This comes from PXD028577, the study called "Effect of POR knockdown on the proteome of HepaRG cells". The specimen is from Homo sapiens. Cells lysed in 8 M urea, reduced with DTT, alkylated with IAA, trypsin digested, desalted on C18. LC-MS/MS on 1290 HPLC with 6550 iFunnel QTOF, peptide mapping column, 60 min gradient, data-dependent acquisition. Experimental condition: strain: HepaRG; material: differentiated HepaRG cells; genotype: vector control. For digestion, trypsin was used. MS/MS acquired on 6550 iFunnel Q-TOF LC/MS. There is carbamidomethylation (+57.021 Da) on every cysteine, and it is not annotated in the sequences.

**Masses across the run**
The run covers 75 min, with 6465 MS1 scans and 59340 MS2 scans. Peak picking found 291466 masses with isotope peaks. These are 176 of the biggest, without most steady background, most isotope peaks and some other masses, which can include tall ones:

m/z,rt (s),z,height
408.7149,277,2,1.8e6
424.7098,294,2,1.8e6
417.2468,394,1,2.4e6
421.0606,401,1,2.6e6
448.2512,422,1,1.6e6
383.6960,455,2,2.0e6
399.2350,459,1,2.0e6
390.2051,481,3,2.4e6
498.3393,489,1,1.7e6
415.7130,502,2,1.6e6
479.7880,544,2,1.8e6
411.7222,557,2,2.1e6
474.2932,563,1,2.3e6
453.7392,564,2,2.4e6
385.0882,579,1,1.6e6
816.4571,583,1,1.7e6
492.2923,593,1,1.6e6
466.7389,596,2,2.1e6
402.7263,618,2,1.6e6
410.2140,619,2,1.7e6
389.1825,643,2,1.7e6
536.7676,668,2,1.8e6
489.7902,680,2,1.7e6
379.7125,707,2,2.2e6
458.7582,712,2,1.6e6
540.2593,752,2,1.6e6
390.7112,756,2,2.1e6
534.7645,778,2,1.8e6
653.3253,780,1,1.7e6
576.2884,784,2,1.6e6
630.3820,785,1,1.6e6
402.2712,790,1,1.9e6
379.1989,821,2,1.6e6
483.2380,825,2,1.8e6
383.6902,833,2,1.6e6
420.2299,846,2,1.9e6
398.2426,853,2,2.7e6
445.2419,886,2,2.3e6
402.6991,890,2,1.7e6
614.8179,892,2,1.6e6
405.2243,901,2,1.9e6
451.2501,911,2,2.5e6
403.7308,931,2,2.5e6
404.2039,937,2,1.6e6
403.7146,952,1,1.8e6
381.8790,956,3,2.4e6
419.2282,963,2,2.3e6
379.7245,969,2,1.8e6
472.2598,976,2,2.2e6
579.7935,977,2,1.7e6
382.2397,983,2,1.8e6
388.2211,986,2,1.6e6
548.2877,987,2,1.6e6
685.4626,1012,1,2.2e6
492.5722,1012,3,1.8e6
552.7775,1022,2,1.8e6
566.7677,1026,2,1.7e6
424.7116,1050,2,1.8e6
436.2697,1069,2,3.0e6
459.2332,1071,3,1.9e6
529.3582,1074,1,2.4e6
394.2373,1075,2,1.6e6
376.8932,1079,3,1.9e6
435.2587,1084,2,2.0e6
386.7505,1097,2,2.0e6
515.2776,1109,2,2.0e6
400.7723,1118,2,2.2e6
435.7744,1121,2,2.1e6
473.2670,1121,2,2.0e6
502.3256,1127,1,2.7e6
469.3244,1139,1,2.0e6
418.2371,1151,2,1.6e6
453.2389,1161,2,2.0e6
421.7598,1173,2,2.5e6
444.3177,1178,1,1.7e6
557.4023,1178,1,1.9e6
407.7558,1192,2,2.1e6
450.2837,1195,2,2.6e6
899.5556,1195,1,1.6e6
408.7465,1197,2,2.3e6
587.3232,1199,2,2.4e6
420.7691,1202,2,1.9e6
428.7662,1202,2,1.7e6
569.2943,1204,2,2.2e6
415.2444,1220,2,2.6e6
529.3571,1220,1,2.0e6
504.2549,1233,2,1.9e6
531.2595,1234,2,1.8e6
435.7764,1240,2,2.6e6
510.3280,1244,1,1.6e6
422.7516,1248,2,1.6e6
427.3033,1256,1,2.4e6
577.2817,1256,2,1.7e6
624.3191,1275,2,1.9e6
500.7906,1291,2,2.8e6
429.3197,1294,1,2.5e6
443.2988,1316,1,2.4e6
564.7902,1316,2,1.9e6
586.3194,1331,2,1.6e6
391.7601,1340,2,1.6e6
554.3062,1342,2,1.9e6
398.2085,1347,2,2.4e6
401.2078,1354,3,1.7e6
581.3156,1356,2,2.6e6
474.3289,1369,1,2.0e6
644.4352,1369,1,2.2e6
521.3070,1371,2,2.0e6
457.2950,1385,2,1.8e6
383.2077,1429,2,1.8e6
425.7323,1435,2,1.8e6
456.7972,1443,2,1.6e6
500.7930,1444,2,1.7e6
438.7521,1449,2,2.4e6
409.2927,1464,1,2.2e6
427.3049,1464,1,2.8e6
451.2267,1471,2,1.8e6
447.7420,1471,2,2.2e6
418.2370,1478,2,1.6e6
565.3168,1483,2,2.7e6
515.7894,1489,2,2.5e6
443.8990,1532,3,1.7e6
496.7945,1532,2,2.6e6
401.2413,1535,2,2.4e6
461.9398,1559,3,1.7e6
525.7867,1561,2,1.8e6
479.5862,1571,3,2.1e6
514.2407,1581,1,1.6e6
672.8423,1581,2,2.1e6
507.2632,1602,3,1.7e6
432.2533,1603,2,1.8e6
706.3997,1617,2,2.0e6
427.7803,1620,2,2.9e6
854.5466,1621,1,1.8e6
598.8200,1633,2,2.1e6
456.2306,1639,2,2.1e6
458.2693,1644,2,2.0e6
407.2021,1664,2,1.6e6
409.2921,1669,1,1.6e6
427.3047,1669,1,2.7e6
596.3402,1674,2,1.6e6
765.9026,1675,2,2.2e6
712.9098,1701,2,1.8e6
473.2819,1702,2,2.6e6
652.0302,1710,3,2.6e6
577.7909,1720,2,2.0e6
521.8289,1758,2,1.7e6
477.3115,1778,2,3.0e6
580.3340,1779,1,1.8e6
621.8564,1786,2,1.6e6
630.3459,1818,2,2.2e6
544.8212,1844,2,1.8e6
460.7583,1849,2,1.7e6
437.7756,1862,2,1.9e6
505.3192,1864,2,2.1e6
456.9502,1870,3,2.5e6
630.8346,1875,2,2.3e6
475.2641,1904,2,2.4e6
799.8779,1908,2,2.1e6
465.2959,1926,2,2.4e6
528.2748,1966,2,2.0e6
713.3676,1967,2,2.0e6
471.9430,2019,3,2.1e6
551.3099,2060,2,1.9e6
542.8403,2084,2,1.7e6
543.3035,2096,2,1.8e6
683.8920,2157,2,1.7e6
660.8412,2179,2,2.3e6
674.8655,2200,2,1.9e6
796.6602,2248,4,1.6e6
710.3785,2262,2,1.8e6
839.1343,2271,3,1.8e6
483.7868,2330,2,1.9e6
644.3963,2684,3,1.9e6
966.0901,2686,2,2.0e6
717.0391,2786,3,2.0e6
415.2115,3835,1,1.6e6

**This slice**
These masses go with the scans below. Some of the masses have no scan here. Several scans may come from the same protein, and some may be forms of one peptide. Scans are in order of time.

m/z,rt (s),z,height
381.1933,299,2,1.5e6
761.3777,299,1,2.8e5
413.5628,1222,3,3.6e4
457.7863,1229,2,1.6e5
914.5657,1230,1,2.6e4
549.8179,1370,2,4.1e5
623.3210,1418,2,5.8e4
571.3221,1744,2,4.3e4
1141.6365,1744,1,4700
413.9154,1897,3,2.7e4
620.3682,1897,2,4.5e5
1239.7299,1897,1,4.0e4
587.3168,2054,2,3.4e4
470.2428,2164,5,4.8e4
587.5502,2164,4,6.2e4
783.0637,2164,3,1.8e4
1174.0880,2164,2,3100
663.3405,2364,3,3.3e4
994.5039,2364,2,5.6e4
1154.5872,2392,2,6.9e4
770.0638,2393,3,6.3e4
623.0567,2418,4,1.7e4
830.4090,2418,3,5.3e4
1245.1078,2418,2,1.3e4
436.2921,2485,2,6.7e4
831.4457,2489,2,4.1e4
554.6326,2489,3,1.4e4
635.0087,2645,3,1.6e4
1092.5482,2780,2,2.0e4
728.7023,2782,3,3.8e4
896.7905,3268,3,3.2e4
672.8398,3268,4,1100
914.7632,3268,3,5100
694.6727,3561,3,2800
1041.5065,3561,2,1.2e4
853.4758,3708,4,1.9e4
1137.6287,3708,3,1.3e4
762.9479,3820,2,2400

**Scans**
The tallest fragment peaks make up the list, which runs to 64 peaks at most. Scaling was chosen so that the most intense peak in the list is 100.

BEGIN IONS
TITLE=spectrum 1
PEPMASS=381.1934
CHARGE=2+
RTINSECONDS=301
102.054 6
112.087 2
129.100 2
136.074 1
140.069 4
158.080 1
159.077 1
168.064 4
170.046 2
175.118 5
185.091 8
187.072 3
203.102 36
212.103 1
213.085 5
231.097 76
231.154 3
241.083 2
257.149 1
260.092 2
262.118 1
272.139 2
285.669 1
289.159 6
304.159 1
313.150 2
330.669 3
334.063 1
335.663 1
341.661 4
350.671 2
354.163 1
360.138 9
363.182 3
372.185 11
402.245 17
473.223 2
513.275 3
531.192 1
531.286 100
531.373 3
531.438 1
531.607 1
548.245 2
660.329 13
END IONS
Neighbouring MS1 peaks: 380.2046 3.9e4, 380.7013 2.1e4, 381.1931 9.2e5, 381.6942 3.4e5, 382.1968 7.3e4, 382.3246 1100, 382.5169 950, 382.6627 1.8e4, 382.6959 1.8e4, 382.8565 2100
Marked peaks:
531.29 y_5
231.10 b_2
203.10 a_2
402.25 y_4
660.33 y_6
372.19 prec-H2O^2
360.14 b_3
102.05 Imm-E
213.09 b_2-H2O
175.12 y_1
330.67 y_6^2
513.28 y_5-H2O
112.09 Imm-R-NH3
Rank 1: TEEAVGR
Match confidence: near certain, 98%
Source protein: Serine/threonine-protein phosphatase 6 regulatory subunit 2 (PPP6R2, O75170)

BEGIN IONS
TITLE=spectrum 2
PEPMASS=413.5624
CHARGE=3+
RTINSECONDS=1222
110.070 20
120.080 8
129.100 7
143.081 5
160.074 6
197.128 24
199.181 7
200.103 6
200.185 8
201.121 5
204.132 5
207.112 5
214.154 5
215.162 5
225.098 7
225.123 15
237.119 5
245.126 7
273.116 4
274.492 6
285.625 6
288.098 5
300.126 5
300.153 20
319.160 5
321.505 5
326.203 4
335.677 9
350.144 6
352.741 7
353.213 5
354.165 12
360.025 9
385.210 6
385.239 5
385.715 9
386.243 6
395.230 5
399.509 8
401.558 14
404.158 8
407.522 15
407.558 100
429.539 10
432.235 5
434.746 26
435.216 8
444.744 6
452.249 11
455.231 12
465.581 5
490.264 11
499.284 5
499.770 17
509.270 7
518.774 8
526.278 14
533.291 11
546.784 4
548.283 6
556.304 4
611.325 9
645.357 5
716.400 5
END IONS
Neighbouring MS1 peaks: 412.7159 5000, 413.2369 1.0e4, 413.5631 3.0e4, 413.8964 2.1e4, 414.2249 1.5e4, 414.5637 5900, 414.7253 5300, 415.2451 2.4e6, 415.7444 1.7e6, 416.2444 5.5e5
Marked peaks:
407.56 prec-H2O^3
434.75 y_8^2
110.07 Imm-H
225.12 b_2-NH3
354.17 b_3-NH3
452.25 b_4-H2O
490.26 y_9-H2O^2
533.29 y_5
335.68 y_6^2
509.27 b_9-H2O^2
385.21 y_7^2
319.16 y_3
214.15 a_2
204.13 y_2
432.24 y_4
546.78 b_10^2
Rank 1: QLEVVHTLDGK
Match confidence: near certain, 99%
Source protein: E3 UFM1-protein ligase 1 (UFL1, O94874)

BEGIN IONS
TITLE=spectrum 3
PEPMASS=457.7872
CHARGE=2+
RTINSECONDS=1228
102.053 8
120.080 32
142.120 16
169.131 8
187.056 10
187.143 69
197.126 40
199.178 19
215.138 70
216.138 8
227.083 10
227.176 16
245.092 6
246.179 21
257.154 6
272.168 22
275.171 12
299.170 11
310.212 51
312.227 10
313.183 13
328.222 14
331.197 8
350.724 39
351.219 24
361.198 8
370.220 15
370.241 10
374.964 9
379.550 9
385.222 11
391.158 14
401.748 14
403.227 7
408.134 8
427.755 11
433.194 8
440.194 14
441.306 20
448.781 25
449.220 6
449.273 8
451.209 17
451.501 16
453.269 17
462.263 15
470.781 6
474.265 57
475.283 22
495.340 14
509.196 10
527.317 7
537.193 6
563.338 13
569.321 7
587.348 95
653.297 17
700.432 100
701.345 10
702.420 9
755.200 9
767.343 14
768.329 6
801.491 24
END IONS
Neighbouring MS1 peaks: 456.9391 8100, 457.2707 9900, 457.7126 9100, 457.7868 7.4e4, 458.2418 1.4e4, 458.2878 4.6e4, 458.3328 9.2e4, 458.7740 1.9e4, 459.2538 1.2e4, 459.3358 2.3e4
Marked peaks:
700.43 y_6
587.35 y_5
215.14 b_2
187.14 a_2
474.27 y_4
310.21 b_3-H2O
197.13 b_2-H2O
350.72 y_6^2
448.78 prec-H2O^2
441.31 b_4
199.18 int LL-CO
227.18 int LL
328.22 b_3
275.17 y_2
449.27 prec-NH3^2
403.23 y_3
Rank 1: LTLLAQQK
Match confidence: near certain, 99%
Source protein: Long-chain-fatty-acid--CoA ligase 4 (ACSL4, O60488)

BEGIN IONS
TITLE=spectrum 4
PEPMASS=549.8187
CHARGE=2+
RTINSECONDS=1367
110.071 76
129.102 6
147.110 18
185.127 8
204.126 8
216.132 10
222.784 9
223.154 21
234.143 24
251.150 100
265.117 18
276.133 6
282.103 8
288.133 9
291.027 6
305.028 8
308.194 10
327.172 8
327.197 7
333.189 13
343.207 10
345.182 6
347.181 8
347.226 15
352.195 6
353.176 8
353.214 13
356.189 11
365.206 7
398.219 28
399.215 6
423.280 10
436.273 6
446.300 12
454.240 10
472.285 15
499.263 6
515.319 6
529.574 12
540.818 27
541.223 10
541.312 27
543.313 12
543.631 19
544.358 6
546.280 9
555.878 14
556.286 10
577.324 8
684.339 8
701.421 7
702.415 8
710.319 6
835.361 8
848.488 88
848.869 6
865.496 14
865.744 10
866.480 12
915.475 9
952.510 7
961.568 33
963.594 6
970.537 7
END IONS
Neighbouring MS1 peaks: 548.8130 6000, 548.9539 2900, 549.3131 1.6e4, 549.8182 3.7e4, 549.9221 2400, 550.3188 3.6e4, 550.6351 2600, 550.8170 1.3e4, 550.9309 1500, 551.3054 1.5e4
Marked peaks:
251.15 b_2
848.49 y_8
110.07 Imm-H
961.57 y_9
398.22 b_3
541.31 prec-NH3^2
540.82 prec-H2O^2
234.14 y_2
223.15 a_2
472.29 y_9-H2O^2
347.23 y_3
865.50 b_8
446.30 y_4
556.29 b_5
216.13 y_2-H2O
327.17 b_6^2
952.51 b_9
701.42 y_7
499.26 b_4
129.10 y_1-H2O
Rank 1: HLFTGPVLSK
Match confidence: near certain, 99%
Source protein: Fumarylacetoacetase (FAH, P16930)

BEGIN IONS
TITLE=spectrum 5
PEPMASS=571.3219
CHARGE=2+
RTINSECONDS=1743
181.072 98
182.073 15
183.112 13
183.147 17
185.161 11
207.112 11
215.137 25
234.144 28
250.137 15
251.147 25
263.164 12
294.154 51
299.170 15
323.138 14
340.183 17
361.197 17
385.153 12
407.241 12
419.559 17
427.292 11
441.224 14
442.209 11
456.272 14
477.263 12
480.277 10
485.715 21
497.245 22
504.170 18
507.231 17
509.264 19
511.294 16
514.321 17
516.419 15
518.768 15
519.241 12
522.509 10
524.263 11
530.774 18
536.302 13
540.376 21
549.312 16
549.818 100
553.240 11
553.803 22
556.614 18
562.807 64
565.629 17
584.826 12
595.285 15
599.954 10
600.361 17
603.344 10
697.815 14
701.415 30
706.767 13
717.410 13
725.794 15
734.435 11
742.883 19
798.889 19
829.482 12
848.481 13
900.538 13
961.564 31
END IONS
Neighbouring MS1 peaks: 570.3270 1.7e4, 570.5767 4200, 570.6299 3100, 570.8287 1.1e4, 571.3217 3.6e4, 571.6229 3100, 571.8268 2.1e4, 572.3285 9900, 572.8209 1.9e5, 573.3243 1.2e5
Relative to scan 4, the neutral mass is about 43.01 Da heavier. The peaks in common include scan 4's y_2, y_7, y_8 and y_9. Moved by the same mass: that scan's b_2 to 294.15, b_3 to 441.22.
Marked peaks:
181.07 b_1
562.81 prec-NH3^2
294.15 b_2
961.56 y_9
701.42 y_7
234.14 y_2
600.36 y_6
182.07 b_1+i
441.22 b_3
848.48 y_8
524.26 b_4-H2O
Rank 1: [Carbamyl]-HLFTGPVLSK
Match confidence: very likely, 90%
Source protein: Fumarylacetoacetase (FAH, P16930)

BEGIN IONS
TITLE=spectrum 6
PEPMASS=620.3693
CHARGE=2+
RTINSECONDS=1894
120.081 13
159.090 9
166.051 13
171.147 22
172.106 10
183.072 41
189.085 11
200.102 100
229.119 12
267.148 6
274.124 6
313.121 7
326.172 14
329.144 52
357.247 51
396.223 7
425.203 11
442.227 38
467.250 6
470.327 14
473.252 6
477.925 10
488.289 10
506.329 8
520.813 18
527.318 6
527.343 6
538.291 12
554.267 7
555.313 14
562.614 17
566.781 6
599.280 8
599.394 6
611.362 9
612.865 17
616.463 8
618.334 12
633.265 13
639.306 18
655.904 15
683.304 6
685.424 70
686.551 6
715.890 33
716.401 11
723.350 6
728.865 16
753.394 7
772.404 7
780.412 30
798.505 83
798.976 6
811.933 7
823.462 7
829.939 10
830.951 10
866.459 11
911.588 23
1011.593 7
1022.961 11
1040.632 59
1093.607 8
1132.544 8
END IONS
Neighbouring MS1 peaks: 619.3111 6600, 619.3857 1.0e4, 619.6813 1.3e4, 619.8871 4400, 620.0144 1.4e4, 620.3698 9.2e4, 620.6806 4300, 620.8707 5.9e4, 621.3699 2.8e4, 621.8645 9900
Marked peaks:
200.10 b_2
798.51 y_7
685.42 y_6
1040.63 y_9
329.14 b_3
357.25 y_3
442.23 b_4
911.59 y_8
520.81 y_9^2
470.33 y_4
555.31 b_5
538.29 b_5-NH3
866.46 b_8-NH3
425.20 b_4-NH3
172.11 a_2
611.36 prec-H2O^2
1093.61 b_10
527.32 a_5
Rank 1: AQEILSQLPIK
Match confidence: near certain, 99%
Source protein: Glutaredoxin-1 (GLRX, P35754)

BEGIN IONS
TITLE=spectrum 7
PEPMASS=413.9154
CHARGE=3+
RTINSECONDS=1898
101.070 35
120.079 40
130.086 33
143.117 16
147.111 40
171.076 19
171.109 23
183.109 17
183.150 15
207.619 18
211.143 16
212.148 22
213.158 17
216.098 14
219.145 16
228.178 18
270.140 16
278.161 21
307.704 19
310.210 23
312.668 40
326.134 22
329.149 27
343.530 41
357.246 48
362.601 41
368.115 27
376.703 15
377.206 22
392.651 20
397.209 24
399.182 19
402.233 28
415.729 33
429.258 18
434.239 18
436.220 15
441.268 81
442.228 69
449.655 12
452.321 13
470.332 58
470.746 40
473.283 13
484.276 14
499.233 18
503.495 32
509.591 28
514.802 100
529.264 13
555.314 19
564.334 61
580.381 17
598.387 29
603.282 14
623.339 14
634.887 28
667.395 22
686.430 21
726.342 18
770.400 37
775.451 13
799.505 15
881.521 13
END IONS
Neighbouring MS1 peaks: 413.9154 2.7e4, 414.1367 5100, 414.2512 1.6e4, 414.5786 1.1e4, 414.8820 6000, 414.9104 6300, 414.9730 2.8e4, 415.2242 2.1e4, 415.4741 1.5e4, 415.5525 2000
The same neutral mass as scan 6, at another charge and at about the same time. The peaks in common include that scan's b_3, b_4, b_5, y_3 and y_4.
Marked peaks:
442.23 b_4
470.33 y_4
357.25 y_3
147.11 y_1
770.40 b_7
101.07 Imm-Q
130.09 y_1-NH3
598.39 y_5
329.15 b_3
555.31 b_5
484.28 int QEIL
452.32 y_4-H2O
Rank 1: AQEILSQLPIK
Match confidence: near certain, 99%
Source protein: Glutaredoxin-1 (GLRX, P35754)

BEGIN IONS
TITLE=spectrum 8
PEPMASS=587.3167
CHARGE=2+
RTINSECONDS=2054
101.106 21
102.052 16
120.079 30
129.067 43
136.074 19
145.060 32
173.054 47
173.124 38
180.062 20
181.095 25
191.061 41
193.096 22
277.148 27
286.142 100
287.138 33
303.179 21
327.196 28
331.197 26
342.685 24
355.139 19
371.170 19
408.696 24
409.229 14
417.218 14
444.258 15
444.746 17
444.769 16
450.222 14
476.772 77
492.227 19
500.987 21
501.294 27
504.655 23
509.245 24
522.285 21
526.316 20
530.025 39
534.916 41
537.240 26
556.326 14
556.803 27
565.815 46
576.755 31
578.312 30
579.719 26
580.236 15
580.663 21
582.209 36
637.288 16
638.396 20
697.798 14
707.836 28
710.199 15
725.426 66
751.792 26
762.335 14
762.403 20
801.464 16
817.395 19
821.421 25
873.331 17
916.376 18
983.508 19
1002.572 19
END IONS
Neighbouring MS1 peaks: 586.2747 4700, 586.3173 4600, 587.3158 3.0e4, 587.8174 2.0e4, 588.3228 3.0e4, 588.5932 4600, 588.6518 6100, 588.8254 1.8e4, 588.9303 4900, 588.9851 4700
Marked peaks:
286.14 b_2
725.43 y_6
173.05 b_1
145.06 a_1
578.31 prec-H2O^2
501.29 y_8^2
101.11 Imm-K
638.40 y_5
762.40 b_6
136.07 Imm-Y
444.75 y_7^2
Rank 1: [Carbamyl]-ELYSILQHK
Match confidence: very likely, 85%
Other candidates: other (long shot, 15%)
Source protein: Glycerol-3-phosphate dehydrogenase [NAD(+)], cytoplasmic (GPD1, P21695)

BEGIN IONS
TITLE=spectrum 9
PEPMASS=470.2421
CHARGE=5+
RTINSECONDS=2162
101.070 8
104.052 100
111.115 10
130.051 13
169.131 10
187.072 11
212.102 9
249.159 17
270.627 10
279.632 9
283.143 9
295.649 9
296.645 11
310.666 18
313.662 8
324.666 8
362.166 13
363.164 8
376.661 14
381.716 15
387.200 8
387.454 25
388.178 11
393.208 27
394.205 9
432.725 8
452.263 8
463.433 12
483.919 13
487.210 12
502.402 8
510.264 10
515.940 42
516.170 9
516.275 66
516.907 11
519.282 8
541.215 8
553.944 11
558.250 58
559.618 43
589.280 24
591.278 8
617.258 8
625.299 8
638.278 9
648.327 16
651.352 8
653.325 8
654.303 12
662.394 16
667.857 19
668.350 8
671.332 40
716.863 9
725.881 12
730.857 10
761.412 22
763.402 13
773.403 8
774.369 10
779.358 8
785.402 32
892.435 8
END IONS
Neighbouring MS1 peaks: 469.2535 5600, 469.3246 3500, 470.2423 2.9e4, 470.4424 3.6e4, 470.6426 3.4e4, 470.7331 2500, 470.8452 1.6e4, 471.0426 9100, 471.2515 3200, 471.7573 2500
Marked peaks:
104.05 Imm-M
516.28 y_13^3+i
558.25 b_5
559.62 y_14^3
515.94 y_13^3
671.33 b_6
785.40 y_7
393.21 y_7^2
589.28 y_5
667.86 y_11^2
648.33 int PNWLH
487.21 b_4
654.30 b_6-NH3
553.94 b_14^3
270.63 b_5-H2O^2
212.10 int PN
279.63 b_5^2
541.22 b_5-NH3
653.33 b_6-H2O
591.28 b_10-H2O^2
773.40 y_13^2
Rank 1: DKENALMPNWLHLPVGYHGR
Match confidence: very likely, 90%
Source protein: Fumarylacetoacetase (FAH, P16930)

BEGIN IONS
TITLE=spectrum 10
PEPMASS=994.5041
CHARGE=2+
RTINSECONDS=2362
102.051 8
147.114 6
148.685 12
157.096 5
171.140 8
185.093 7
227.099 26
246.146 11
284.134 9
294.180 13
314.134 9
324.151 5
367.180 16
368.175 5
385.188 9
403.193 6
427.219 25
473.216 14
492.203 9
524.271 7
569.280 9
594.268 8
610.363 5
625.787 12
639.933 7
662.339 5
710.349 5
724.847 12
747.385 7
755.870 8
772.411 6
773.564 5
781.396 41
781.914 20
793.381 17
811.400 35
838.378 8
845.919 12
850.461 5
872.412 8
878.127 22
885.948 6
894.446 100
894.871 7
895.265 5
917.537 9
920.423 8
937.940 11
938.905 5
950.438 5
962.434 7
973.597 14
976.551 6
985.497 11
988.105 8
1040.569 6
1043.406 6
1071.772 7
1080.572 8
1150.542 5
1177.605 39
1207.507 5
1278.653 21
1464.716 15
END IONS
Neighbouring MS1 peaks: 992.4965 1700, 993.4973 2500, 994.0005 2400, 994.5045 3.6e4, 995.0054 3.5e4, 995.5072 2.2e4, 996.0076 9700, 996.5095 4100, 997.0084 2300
Marked peaks:
894.45 y_16^2
781.40 y_14^2
1177.61 y_11
811.40 b_7
427.22 b_4
1278.65 y_12
793.38 b_7-H2O
1464.72 y_13
294.18 y_2
845.92 y_15^2
985.50 prec-H2O^2
314.13 int SPE
385.19 int PWT
1080.57 y_10
185.09 int SP
524.27 b_5
147.11 y_1
850.46 y_8
710.35 b_6
157.10 int SP-CO
662.34 y_6-H2O
Rank 1: LSPEPWTPETGLVTDAFK
Match confidence: near certain, 99%
Source protein: Long-chain-fatty-acid--CoA ligase 4 (ACSL4, O60488) (or a close relative)

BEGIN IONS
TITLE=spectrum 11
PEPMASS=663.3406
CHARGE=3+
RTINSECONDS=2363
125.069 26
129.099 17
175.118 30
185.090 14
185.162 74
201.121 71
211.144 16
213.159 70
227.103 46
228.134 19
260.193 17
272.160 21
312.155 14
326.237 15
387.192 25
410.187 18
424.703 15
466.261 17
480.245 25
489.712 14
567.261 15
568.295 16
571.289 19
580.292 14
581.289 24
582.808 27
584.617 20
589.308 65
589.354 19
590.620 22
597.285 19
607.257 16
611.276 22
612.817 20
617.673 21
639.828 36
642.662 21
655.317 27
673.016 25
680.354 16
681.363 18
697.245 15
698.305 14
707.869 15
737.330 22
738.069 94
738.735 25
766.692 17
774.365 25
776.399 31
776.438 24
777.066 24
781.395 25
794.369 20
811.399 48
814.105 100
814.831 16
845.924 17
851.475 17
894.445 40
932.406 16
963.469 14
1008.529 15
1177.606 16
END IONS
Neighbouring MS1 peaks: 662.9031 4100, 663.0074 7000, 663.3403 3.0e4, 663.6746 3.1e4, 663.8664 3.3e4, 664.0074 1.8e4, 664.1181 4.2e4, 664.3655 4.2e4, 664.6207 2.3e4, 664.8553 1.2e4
Same neutral mass as scan 10, in a different charge state and at about the same time. The peaks in common include that scan's b_7, y_11, y_14^2, y_15^2 and y_16^2.
Marked peaks:
201.12 b_2
589.31 y_11^2
811.40 b_7
894.45 y_16^2
639.83 y_12^2
781.40 y_14^2
480.25 y_4
581.29 y_5
611.28 int PEPWT
272.16 int TGL
845.92 y_15^2
680.35 y_6
1177.61 y_11
580.29 y_11-H2O^2
Rank 1: LSPEPWTPETGLVTDAFK
Match confidence: very likely, 90%
Source protein: Long-chain-fatty-acid--CoA ligase 4 (ACSL4, O60488) (or a close relative)

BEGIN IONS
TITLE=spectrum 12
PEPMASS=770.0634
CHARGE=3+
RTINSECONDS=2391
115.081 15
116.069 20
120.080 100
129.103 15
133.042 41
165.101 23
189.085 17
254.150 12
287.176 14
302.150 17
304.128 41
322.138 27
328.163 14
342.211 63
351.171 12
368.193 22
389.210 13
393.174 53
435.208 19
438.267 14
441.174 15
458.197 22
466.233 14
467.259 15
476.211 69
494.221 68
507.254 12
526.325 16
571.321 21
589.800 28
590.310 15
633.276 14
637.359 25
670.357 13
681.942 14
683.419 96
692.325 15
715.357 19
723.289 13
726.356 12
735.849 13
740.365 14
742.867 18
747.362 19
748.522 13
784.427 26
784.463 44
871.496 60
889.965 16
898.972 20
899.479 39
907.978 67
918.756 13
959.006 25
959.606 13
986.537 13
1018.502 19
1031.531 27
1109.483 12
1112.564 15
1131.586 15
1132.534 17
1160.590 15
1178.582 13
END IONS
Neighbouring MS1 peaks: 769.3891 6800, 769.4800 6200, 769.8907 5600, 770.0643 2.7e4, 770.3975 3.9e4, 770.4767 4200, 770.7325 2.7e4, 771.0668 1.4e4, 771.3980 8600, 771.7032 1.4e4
Marked peaks:
120.08 Imm-F
683.42 y_7
476.21 b_5-H2O
494.22 b_5
907.98 y_18^2
342.21 y_7^2
871.50 y_9
393.17 b_4
784.46 y_8
133.04 Imm-C(cam)
304.13 b_3-H2O
899.48 y_18-H2O^2+i
589.80 y_11^2
322.14 b_3
1031.53 y_10
368.19 int PGVN
898.97 y_18-H2O^2
747.36 b_8
189.09 int ST
467.26 int PGVNV
1112.56 b_12-H2O
1160.59 y_11-H2O
438.27 int PGVAL
1178.58 y_11
254.15 int PGV
Rank 1: SSFATPGVNVGLFCSTPGVALAR
Match confidence: very likely, 90%
Source protein: Enoyl-CoA hydratase domain-containing protein 3, mitochondrial (ECHDC3, Q96DC8)

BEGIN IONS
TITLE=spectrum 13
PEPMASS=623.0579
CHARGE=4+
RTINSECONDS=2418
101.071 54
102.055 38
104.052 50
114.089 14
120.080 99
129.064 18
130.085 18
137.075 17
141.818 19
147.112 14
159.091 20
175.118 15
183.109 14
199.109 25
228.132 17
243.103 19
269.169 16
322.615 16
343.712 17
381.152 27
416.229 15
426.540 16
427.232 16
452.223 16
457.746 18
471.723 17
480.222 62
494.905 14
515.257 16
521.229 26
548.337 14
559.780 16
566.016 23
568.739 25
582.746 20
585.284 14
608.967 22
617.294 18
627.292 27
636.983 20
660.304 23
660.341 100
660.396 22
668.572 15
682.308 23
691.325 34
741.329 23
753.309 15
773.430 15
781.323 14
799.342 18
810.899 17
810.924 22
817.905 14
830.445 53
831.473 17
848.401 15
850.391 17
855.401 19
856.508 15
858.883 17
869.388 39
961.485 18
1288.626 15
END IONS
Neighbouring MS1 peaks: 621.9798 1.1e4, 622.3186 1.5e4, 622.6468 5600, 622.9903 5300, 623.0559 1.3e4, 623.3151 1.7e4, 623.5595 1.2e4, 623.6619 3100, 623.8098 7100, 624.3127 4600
Marked peaks:
660.34 y_6
120.08 Imm-F
480.22 b_4
101.07 Imm-Q
830.45 y_8
104.05 Imm-M
869.39 b_7
691.33 b_12^2
627.29 b_5
381.15 b_3
199.11 int PT
741.33 b_6
810.92 y_15^2
159.09 Imm-W
961.49 y_9
130.09 y_1-NH3
858.88 b_15^2
228.13 int LN
850.39 b_15-NH3^2
452.22 a_4
773.43 y_7
147.11 y_1
Rank 1: HQDVFNQPTLNSFMGLGQAAWK
Match confidence: near certain, 99%
Source protein: Fumarylacetoacetase (FAH, P16930)

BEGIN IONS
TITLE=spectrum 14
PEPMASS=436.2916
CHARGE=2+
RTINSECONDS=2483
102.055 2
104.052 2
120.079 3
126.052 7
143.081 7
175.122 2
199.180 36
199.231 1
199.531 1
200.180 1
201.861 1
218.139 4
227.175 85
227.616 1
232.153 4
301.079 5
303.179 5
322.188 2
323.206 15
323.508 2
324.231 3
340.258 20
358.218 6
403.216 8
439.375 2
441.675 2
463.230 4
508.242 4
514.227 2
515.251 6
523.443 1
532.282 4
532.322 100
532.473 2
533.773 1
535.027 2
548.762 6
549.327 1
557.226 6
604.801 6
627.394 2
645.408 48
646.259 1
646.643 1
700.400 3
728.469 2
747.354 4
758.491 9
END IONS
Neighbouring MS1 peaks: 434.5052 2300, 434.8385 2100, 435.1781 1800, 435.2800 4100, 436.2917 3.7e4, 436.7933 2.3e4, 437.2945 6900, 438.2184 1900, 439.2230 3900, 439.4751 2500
Marked peaks:
532.32 y_4
227.18 b_2
645.41 y_5
199.18 a_2
340.26 b_3
323.21 y_5^2
758.49 y_6
120.08 Imm-F
322.19 y_2
175.12 y_1
Rank 1: LLLPLFR
Match confidence: toss-up, 50%
Other candidates: ILLPLFR (toss-up, 50%)
Mass alone cannot separate the I and L versions.
Source protein: Cytosolic carboxypeptidase 4 (AGBL1, Q96MI9) (or a close relative)

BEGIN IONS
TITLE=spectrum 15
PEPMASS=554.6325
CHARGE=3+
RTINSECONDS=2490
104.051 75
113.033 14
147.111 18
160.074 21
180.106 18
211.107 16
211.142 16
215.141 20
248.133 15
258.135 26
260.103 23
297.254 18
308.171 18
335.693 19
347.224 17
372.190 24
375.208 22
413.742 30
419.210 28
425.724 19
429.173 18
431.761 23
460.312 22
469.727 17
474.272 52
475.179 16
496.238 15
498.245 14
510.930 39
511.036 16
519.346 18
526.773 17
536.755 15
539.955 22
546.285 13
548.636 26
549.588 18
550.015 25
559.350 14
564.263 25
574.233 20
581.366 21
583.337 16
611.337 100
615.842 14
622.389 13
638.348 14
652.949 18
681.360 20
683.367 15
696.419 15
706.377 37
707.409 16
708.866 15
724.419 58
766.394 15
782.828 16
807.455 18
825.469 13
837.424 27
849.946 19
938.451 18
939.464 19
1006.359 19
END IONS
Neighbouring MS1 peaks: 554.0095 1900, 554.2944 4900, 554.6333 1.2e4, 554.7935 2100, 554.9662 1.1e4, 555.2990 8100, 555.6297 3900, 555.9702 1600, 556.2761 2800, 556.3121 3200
Marked peaks:
611.34 b_6
104.05 Imm-M
724.42 b_7
706.38 y_6
419.21 y_7^2
837.42 y_7
548.64 prec-H2O^3
460.31 y_4
938.45 y_8
147.11 y_1
807.46 b_8-H2O
469.73 y_8^2
347.22 y_3
583.34 a_6
211.14 b_2
766.39 y_14-NH3^2
498.25 b_5
825.47 b_8
Rank 1: IPEGTILTMDMLTVK
Match confidence: near certain, 99%
Source protein: N-acetylneuraminate-9-phosphate synthase (NANS, Q9NR45)

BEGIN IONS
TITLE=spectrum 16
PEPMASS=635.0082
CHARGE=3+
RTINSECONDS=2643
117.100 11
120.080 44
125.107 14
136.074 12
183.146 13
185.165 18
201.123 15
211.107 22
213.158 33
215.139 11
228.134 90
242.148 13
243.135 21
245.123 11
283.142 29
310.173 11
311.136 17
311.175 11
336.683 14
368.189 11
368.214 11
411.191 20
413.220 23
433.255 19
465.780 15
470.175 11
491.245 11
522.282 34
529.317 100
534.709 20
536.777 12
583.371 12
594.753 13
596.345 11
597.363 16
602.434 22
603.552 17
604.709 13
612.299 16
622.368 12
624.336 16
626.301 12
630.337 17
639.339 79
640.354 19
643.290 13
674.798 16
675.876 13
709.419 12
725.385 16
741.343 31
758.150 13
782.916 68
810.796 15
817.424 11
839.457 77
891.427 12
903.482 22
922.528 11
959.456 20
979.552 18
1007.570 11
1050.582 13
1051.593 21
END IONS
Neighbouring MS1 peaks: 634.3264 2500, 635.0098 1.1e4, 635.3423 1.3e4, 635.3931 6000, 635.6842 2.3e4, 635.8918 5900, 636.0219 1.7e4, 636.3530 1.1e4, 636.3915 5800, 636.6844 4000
Marked peaks:
639.34 y_5
120.08 Imm-F
283.14 a_2
433.26 y_7^2
979.55 y_9
311.14 b_2
1050.58 y_10
136.07 Imm-Y
922.53 y_8
310.17 y_2
Rank 1: FYAFNPLAGGLLTGK[Carbamyl]YK
Match confidence: likely, 70%
Other candidates: FYAFNPLAGGLLTGKYK[Carbamyl] (long shot, 15%)
The peaks do not settle the modification site.
Source protein: Aldo-keto reductase family 7 member A3 (AKR7A3, O95154)

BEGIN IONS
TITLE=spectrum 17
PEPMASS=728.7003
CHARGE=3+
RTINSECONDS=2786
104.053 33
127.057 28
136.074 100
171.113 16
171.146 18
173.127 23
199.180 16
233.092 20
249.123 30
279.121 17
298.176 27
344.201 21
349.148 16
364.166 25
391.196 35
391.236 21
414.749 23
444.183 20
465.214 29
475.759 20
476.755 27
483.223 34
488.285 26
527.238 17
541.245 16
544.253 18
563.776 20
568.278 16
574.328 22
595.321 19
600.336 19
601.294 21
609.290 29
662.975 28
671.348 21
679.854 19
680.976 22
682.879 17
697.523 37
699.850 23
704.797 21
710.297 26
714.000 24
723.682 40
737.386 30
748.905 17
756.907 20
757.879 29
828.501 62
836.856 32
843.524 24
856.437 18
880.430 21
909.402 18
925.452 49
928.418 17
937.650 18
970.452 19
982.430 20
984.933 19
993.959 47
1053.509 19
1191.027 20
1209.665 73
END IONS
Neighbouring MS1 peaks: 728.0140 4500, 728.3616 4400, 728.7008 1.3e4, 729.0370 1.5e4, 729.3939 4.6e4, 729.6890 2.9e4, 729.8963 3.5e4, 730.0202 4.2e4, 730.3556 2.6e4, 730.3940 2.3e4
Marked peaks:
136.07 Imm-Y
925.45 y_8
104.05 Imm-M
737.39 y_6
574.33 y_5
671.35 b_6
1053.51 y_9
Rank 1: SNGWILPTVYQGMYNAITR
Match confidence: very likely, 90%
Source protein: Aldo-keto reductase family 7 member A3 (AKR7A3, O95154)

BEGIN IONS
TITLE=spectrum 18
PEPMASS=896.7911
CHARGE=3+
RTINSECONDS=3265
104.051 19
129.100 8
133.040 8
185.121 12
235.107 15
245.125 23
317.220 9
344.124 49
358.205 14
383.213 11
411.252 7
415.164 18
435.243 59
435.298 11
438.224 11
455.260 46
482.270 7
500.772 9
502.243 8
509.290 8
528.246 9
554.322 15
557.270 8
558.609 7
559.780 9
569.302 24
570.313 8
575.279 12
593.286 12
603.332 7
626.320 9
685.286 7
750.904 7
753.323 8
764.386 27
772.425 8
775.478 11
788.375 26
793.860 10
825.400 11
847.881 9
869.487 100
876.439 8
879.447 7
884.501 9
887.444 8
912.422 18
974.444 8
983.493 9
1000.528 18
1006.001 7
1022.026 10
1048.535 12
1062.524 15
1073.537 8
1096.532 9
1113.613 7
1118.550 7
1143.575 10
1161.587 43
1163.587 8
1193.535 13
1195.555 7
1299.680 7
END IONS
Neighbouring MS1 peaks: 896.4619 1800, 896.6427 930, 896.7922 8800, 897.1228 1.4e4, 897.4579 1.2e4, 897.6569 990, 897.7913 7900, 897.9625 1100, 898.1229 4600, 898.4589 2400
Marked peaks:
869.49 y_8
435.24 y_8^2
344.12 int PMD
455.26 y_4
1161.59 b_11
764.39 y_14^2
104.05 Imm-M
1000.53 y_9
415.16 int PMDA
235.11 b_2
554.32 y_5
1062.52 b_10
358.21 y_3
1048.54 y_19^2
593.29 b_6
575.28 b_6-H2O
1143.58 b_11-H2O
500.77 y_9^2
528.25 int PMDAL
983.49 y_9-NH3
772.43 y_7
1113.61 y_10
1299.68 y_12
Rank 1: SFGTTVSPWVVPMDALMPFAVPNPK
Match confidence: near certain, 99%
Source protein: Fumarylacetoacetase (FAH, P16930)

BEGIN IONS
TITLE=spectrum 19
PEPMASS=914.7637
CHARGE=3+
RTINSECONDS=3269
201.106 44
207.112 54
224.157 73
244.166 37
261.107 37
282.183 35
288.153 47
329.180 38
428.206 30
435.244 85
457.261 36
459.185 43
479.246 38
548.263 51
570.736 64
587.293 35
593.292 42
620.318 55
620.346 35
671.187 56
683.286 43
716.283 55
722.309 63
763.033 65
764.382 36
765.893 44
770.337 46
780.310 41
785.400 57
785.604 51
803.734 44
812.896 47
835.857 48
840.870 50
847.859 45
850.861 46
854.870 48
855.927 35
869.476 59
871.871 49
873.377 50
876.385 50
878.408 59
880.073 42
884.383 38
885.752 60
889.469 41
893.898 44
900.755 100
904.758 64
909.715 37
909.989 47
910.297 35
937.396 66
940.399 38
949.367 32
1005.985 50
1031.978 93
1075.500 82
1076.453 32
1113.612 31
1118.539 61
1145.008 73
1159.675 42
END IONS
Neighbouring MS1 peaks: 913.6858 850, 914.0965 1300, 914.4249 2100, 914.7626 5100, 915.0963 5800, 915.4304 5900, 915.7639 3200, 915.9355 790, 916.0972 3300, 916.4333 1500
Marked peaks: none made
Rank 1: unassigned

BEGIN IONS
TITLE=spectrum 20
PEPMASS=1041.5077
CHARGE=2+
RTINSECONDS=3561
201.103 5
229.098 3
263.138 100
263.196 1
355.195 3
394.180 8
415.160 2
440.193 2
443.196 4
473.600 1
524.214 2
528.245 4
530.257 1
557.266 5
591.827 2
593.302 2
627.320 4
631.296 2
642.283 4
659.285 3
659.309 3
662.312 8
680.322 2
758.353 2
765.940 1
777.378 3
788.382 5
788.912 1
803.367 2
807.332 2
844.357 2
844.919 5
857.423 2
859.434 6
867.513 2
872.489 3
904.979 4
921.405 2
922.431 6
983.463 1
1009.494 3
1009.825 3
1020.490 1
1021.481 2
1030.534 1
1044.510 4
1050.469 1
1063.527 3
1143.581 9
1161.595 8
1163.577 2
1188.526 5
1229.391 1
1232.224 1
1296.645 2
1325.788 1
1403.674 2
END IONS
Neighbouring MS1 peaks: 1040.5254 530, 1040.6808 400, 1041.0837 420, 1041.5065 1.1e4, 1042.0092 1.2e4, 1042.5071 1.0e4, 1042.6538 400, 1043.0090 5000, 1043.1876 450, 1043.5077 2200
Relative to scan 18, this peptide measures about 606.35 Da lighter. Shared peaks include scan 18's b_11. Shifted by that mass: that scan's y_8 to 263.14 (y_2 here), y_9 to 394.18 (y_3 here).
Marked peaks:
263.14 y_2
1143.58 b_11-H2O
662.31 b_7-H2O
394.18 y_3
1161.60 b_11
1044.51 b_10-H2O
443.20 int VPMD
777.38 b_8
680.32 b_7
593.30 b_6
921.41 y_8
1020.49 y_9
Rank 1: SFGTTVSPWVVPMDALMPF
Match confidence: very likely, 90%
Source protein: Fumarylacetoacetase (FAH, P16930)

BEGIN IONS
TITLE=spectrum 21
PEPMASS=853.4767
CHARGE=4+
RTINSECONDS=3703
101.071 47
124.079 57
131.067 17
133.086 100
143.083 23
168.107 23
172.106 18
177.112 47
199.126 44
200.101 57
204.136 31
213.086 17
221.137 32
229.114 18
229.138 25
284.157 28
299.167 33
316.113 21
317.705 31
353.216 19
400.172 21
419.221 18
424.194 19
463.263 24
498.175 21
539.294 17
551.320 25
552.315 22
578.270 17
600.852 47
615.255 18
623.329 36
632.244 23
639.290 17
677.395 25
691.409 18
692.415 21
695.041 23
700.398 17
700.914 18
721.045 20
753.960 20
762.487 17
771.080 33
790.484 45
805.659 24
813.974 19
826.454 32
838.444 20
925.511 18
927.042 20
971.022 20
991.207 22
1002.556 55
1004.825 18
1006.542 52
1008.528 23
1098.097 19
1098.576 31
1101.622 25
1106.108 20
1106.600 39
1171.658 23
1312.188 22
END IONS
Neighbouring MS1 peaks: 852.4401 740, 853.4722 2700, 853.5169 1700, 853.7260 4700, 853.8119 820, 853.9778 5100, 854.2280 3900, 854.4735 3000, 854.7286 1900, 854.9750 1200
Marked peaks:
1002.56 b_10
1006.54 y_18^2
101.07 Imm-Q
790.48 b_8
623.33 int PHQFI
826.45 y_7
204.14 y_2
1101.62 b_11
463.26 y_8^2
695.04 y_19^3
1171.66 y_10
316.11 int AED
971.02 y_17^2
691.41 b_7
925.51 y_8
762.49 a_8
Rank 1: LPPNVVAVPDVVQAAEDADILIFVVPHQFIGK
Match confidence: very likely, 90%
Source protein: Glycerol-3-phosphate dehydrogenase [NAD(+)], cytoplasmic (GPD1, P21695)

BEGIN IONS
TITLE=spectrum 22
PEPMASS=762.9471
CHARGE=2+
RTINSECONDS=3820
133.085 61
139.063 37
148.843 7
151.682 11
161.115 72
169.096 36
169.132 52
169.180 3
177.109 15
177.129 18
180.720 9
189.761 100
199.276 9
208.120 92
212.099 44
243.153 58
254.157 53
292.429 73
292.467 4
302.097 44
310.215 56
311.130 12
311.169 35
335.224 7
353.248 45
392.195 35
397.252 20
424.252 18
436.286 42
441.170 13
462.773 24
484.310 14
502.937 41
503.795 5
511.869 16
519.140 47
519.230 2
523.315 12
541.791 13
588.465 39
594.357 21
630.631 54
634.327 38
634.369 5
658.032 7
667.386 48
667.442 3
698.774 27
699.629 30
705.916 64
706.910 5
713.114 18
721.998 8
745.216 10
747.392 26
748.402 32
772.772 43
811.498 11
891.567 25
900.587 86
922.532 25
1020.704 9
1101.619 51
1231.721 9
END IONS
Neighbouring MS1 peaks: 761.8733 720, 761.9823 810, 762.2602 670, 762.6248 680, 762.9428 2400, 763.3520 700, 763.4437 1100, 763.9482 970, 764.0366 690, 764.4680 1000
Marked peaks:
705.92 y_14^2
1101.62 y_11
212.10 b_2
634.33 y_6
392.20 y_4
311.17 b_3
747.39 y_7
891.57 b_9
594.36 b_6
424.25 b_4
523.32 b_5
Rank 1: [Carbamyl]-APVLVALALIEGGMK
Match confidence: very likely, 85%
Other candidates: other (long shot, 15%)
Source protein: Protein tyrosine phosphatase type IVA 1 (PTP4A1, Q93096)

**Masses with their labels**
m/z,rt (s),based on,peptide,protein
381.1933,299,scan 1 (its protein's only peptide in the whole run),TEEAVGR,PPP6R2 (rests on one peptide)
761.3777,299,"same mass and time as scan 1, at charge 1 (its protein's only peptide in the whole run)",TEEAVGR,PPP6R2 (rests on one peptide)
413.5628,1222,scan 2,QLEVVHTLDGK,UFL1
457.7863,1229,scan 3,LTLLAQQK,ACSL4
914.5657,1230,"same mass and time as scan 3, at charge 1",LTLLAQQK,ACSL4
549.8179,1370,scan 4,HLFTGPVLSK,FAH
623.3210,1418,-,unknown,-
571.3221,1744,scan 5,[Carbamyl]-HLFTGPVLSK,FAH
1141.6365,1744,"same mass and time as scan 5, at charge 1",[Carbamyl]-HLFTGPVLSK,FAH
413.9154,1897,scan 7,AQEILSQLPIK,GLRX
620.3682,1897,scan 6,AQEILSQLPIK,GLRX
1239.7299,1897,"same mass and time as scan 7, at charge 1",AQEILSQLPIK,GLRX
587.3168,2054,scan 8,[Carbamyl]-ELYSILQHK,GPD1
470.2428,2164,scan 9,DKENALMPNWLHLPVGYHGR,FAH
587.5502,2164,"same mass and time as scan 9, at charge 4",DKENALMPNWLHLPVGYHGR,FAH
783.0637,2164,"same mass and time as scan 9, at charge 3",DKENALMPNWLHLPVGYHGR,FAH
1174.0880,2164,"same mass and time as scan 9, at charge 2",DKENALMPNWLHLPVGYHGR,FAH
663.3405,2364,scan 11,LSPEPWTPETGLVTDAFK,ACSL4 (or a close relative)
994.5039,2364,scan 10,LSPEPWTPETGLVTDAFK,ACSL4 (or a close relative)
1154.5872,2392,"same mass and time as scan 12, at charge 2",SSFATPGVNVGLFCSTPGVALAR,ECHDC3
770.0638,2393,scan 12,SSFATPGVNVGLFCSTPGVALAR,ECHDC3
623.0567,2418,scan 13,HQDVFNQPTLNSFMGLGQAAWK,FAH
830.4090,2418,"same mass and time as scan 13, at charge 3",HQDVFNQPTLNSFMGLGQAAWK,FAH
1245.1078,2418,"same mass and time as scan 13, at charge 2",HQDVFNQPTLNSFMGLGQAAWK,FAH
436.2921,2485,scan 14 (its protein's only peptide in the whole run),LLLPLFR (I or L uncertain),AGBL1 (or a close relative) (rests on one peptide)
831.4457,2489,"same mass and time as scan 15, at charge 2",IPEGTILTMDMLTVK,NANS
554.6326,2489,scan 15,IPEGTILTMDMLTVK,NANS
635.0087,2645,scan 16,FYAFNPLAGGLLTGK[Carbamyl]YK (site uncertain),AKR7A3
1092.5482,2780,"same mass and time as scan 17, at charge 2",SNGWILPTVYQGMYNAITR,AKR7A3
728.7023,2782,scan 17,SNGWILPTVYQGMYNAITR,AKR7A3
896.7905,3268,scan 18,SFGTTVSPWVVPMDALMPFAVPNPK,FAH
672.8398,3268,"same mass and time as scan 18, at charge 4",SFGTTVSPWVVPMDALMPFAVPNPK,FAH
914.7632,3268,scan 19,unknown,-
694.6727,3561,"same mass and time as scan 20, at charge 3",SFGTTVSPWVVPMDALMPF,FAH
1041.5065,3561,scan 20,SFGTTVSPWVVPMDALMPF,FAH
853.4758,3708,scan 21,LPPNVVAVPDVVQAAEDADILIFVVPHQFIGK,GPD1
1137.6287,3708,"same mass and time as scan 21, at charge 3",LPPNVVAVPDVVQAAEDADILIFVVPHQFIGK,GPD1
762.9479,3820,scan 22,[Carbamyl]-APVLVALALIEGGMK,PTP4A1

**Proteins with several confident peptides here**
- Scans 3, 10 and 11: 2 peptides of Long-chain-fatty-acid--CoA ligase 4 (ACSL4, O60488). These scans cover residues 623-630 and 673-690 of its 711 residues. 1 of the peptides could also come from a close relative.
- Scans 4, 5, 9, 13, 18 and 20: 5 peptides of Fumarylacetoacetase (FAH, P16930). These scans cover residues 48-79, 143-162 and 254-278 of its 419 residues.
- Scans 8 and 21: 2 peptides of Glycerol-3-phosphate dehydrogenase [NAD(+)], cytoplasmic (GPD1, P21695). These scans cover residues 69-100 and 305-313 of its 349 residues.
- Scans 16 and 17: 2 peptides of Aldo-keto reductase family 7 member A3 (AKR7A3, O95154). These scans cover residues 159-177 and 194-210 of its 331 residues.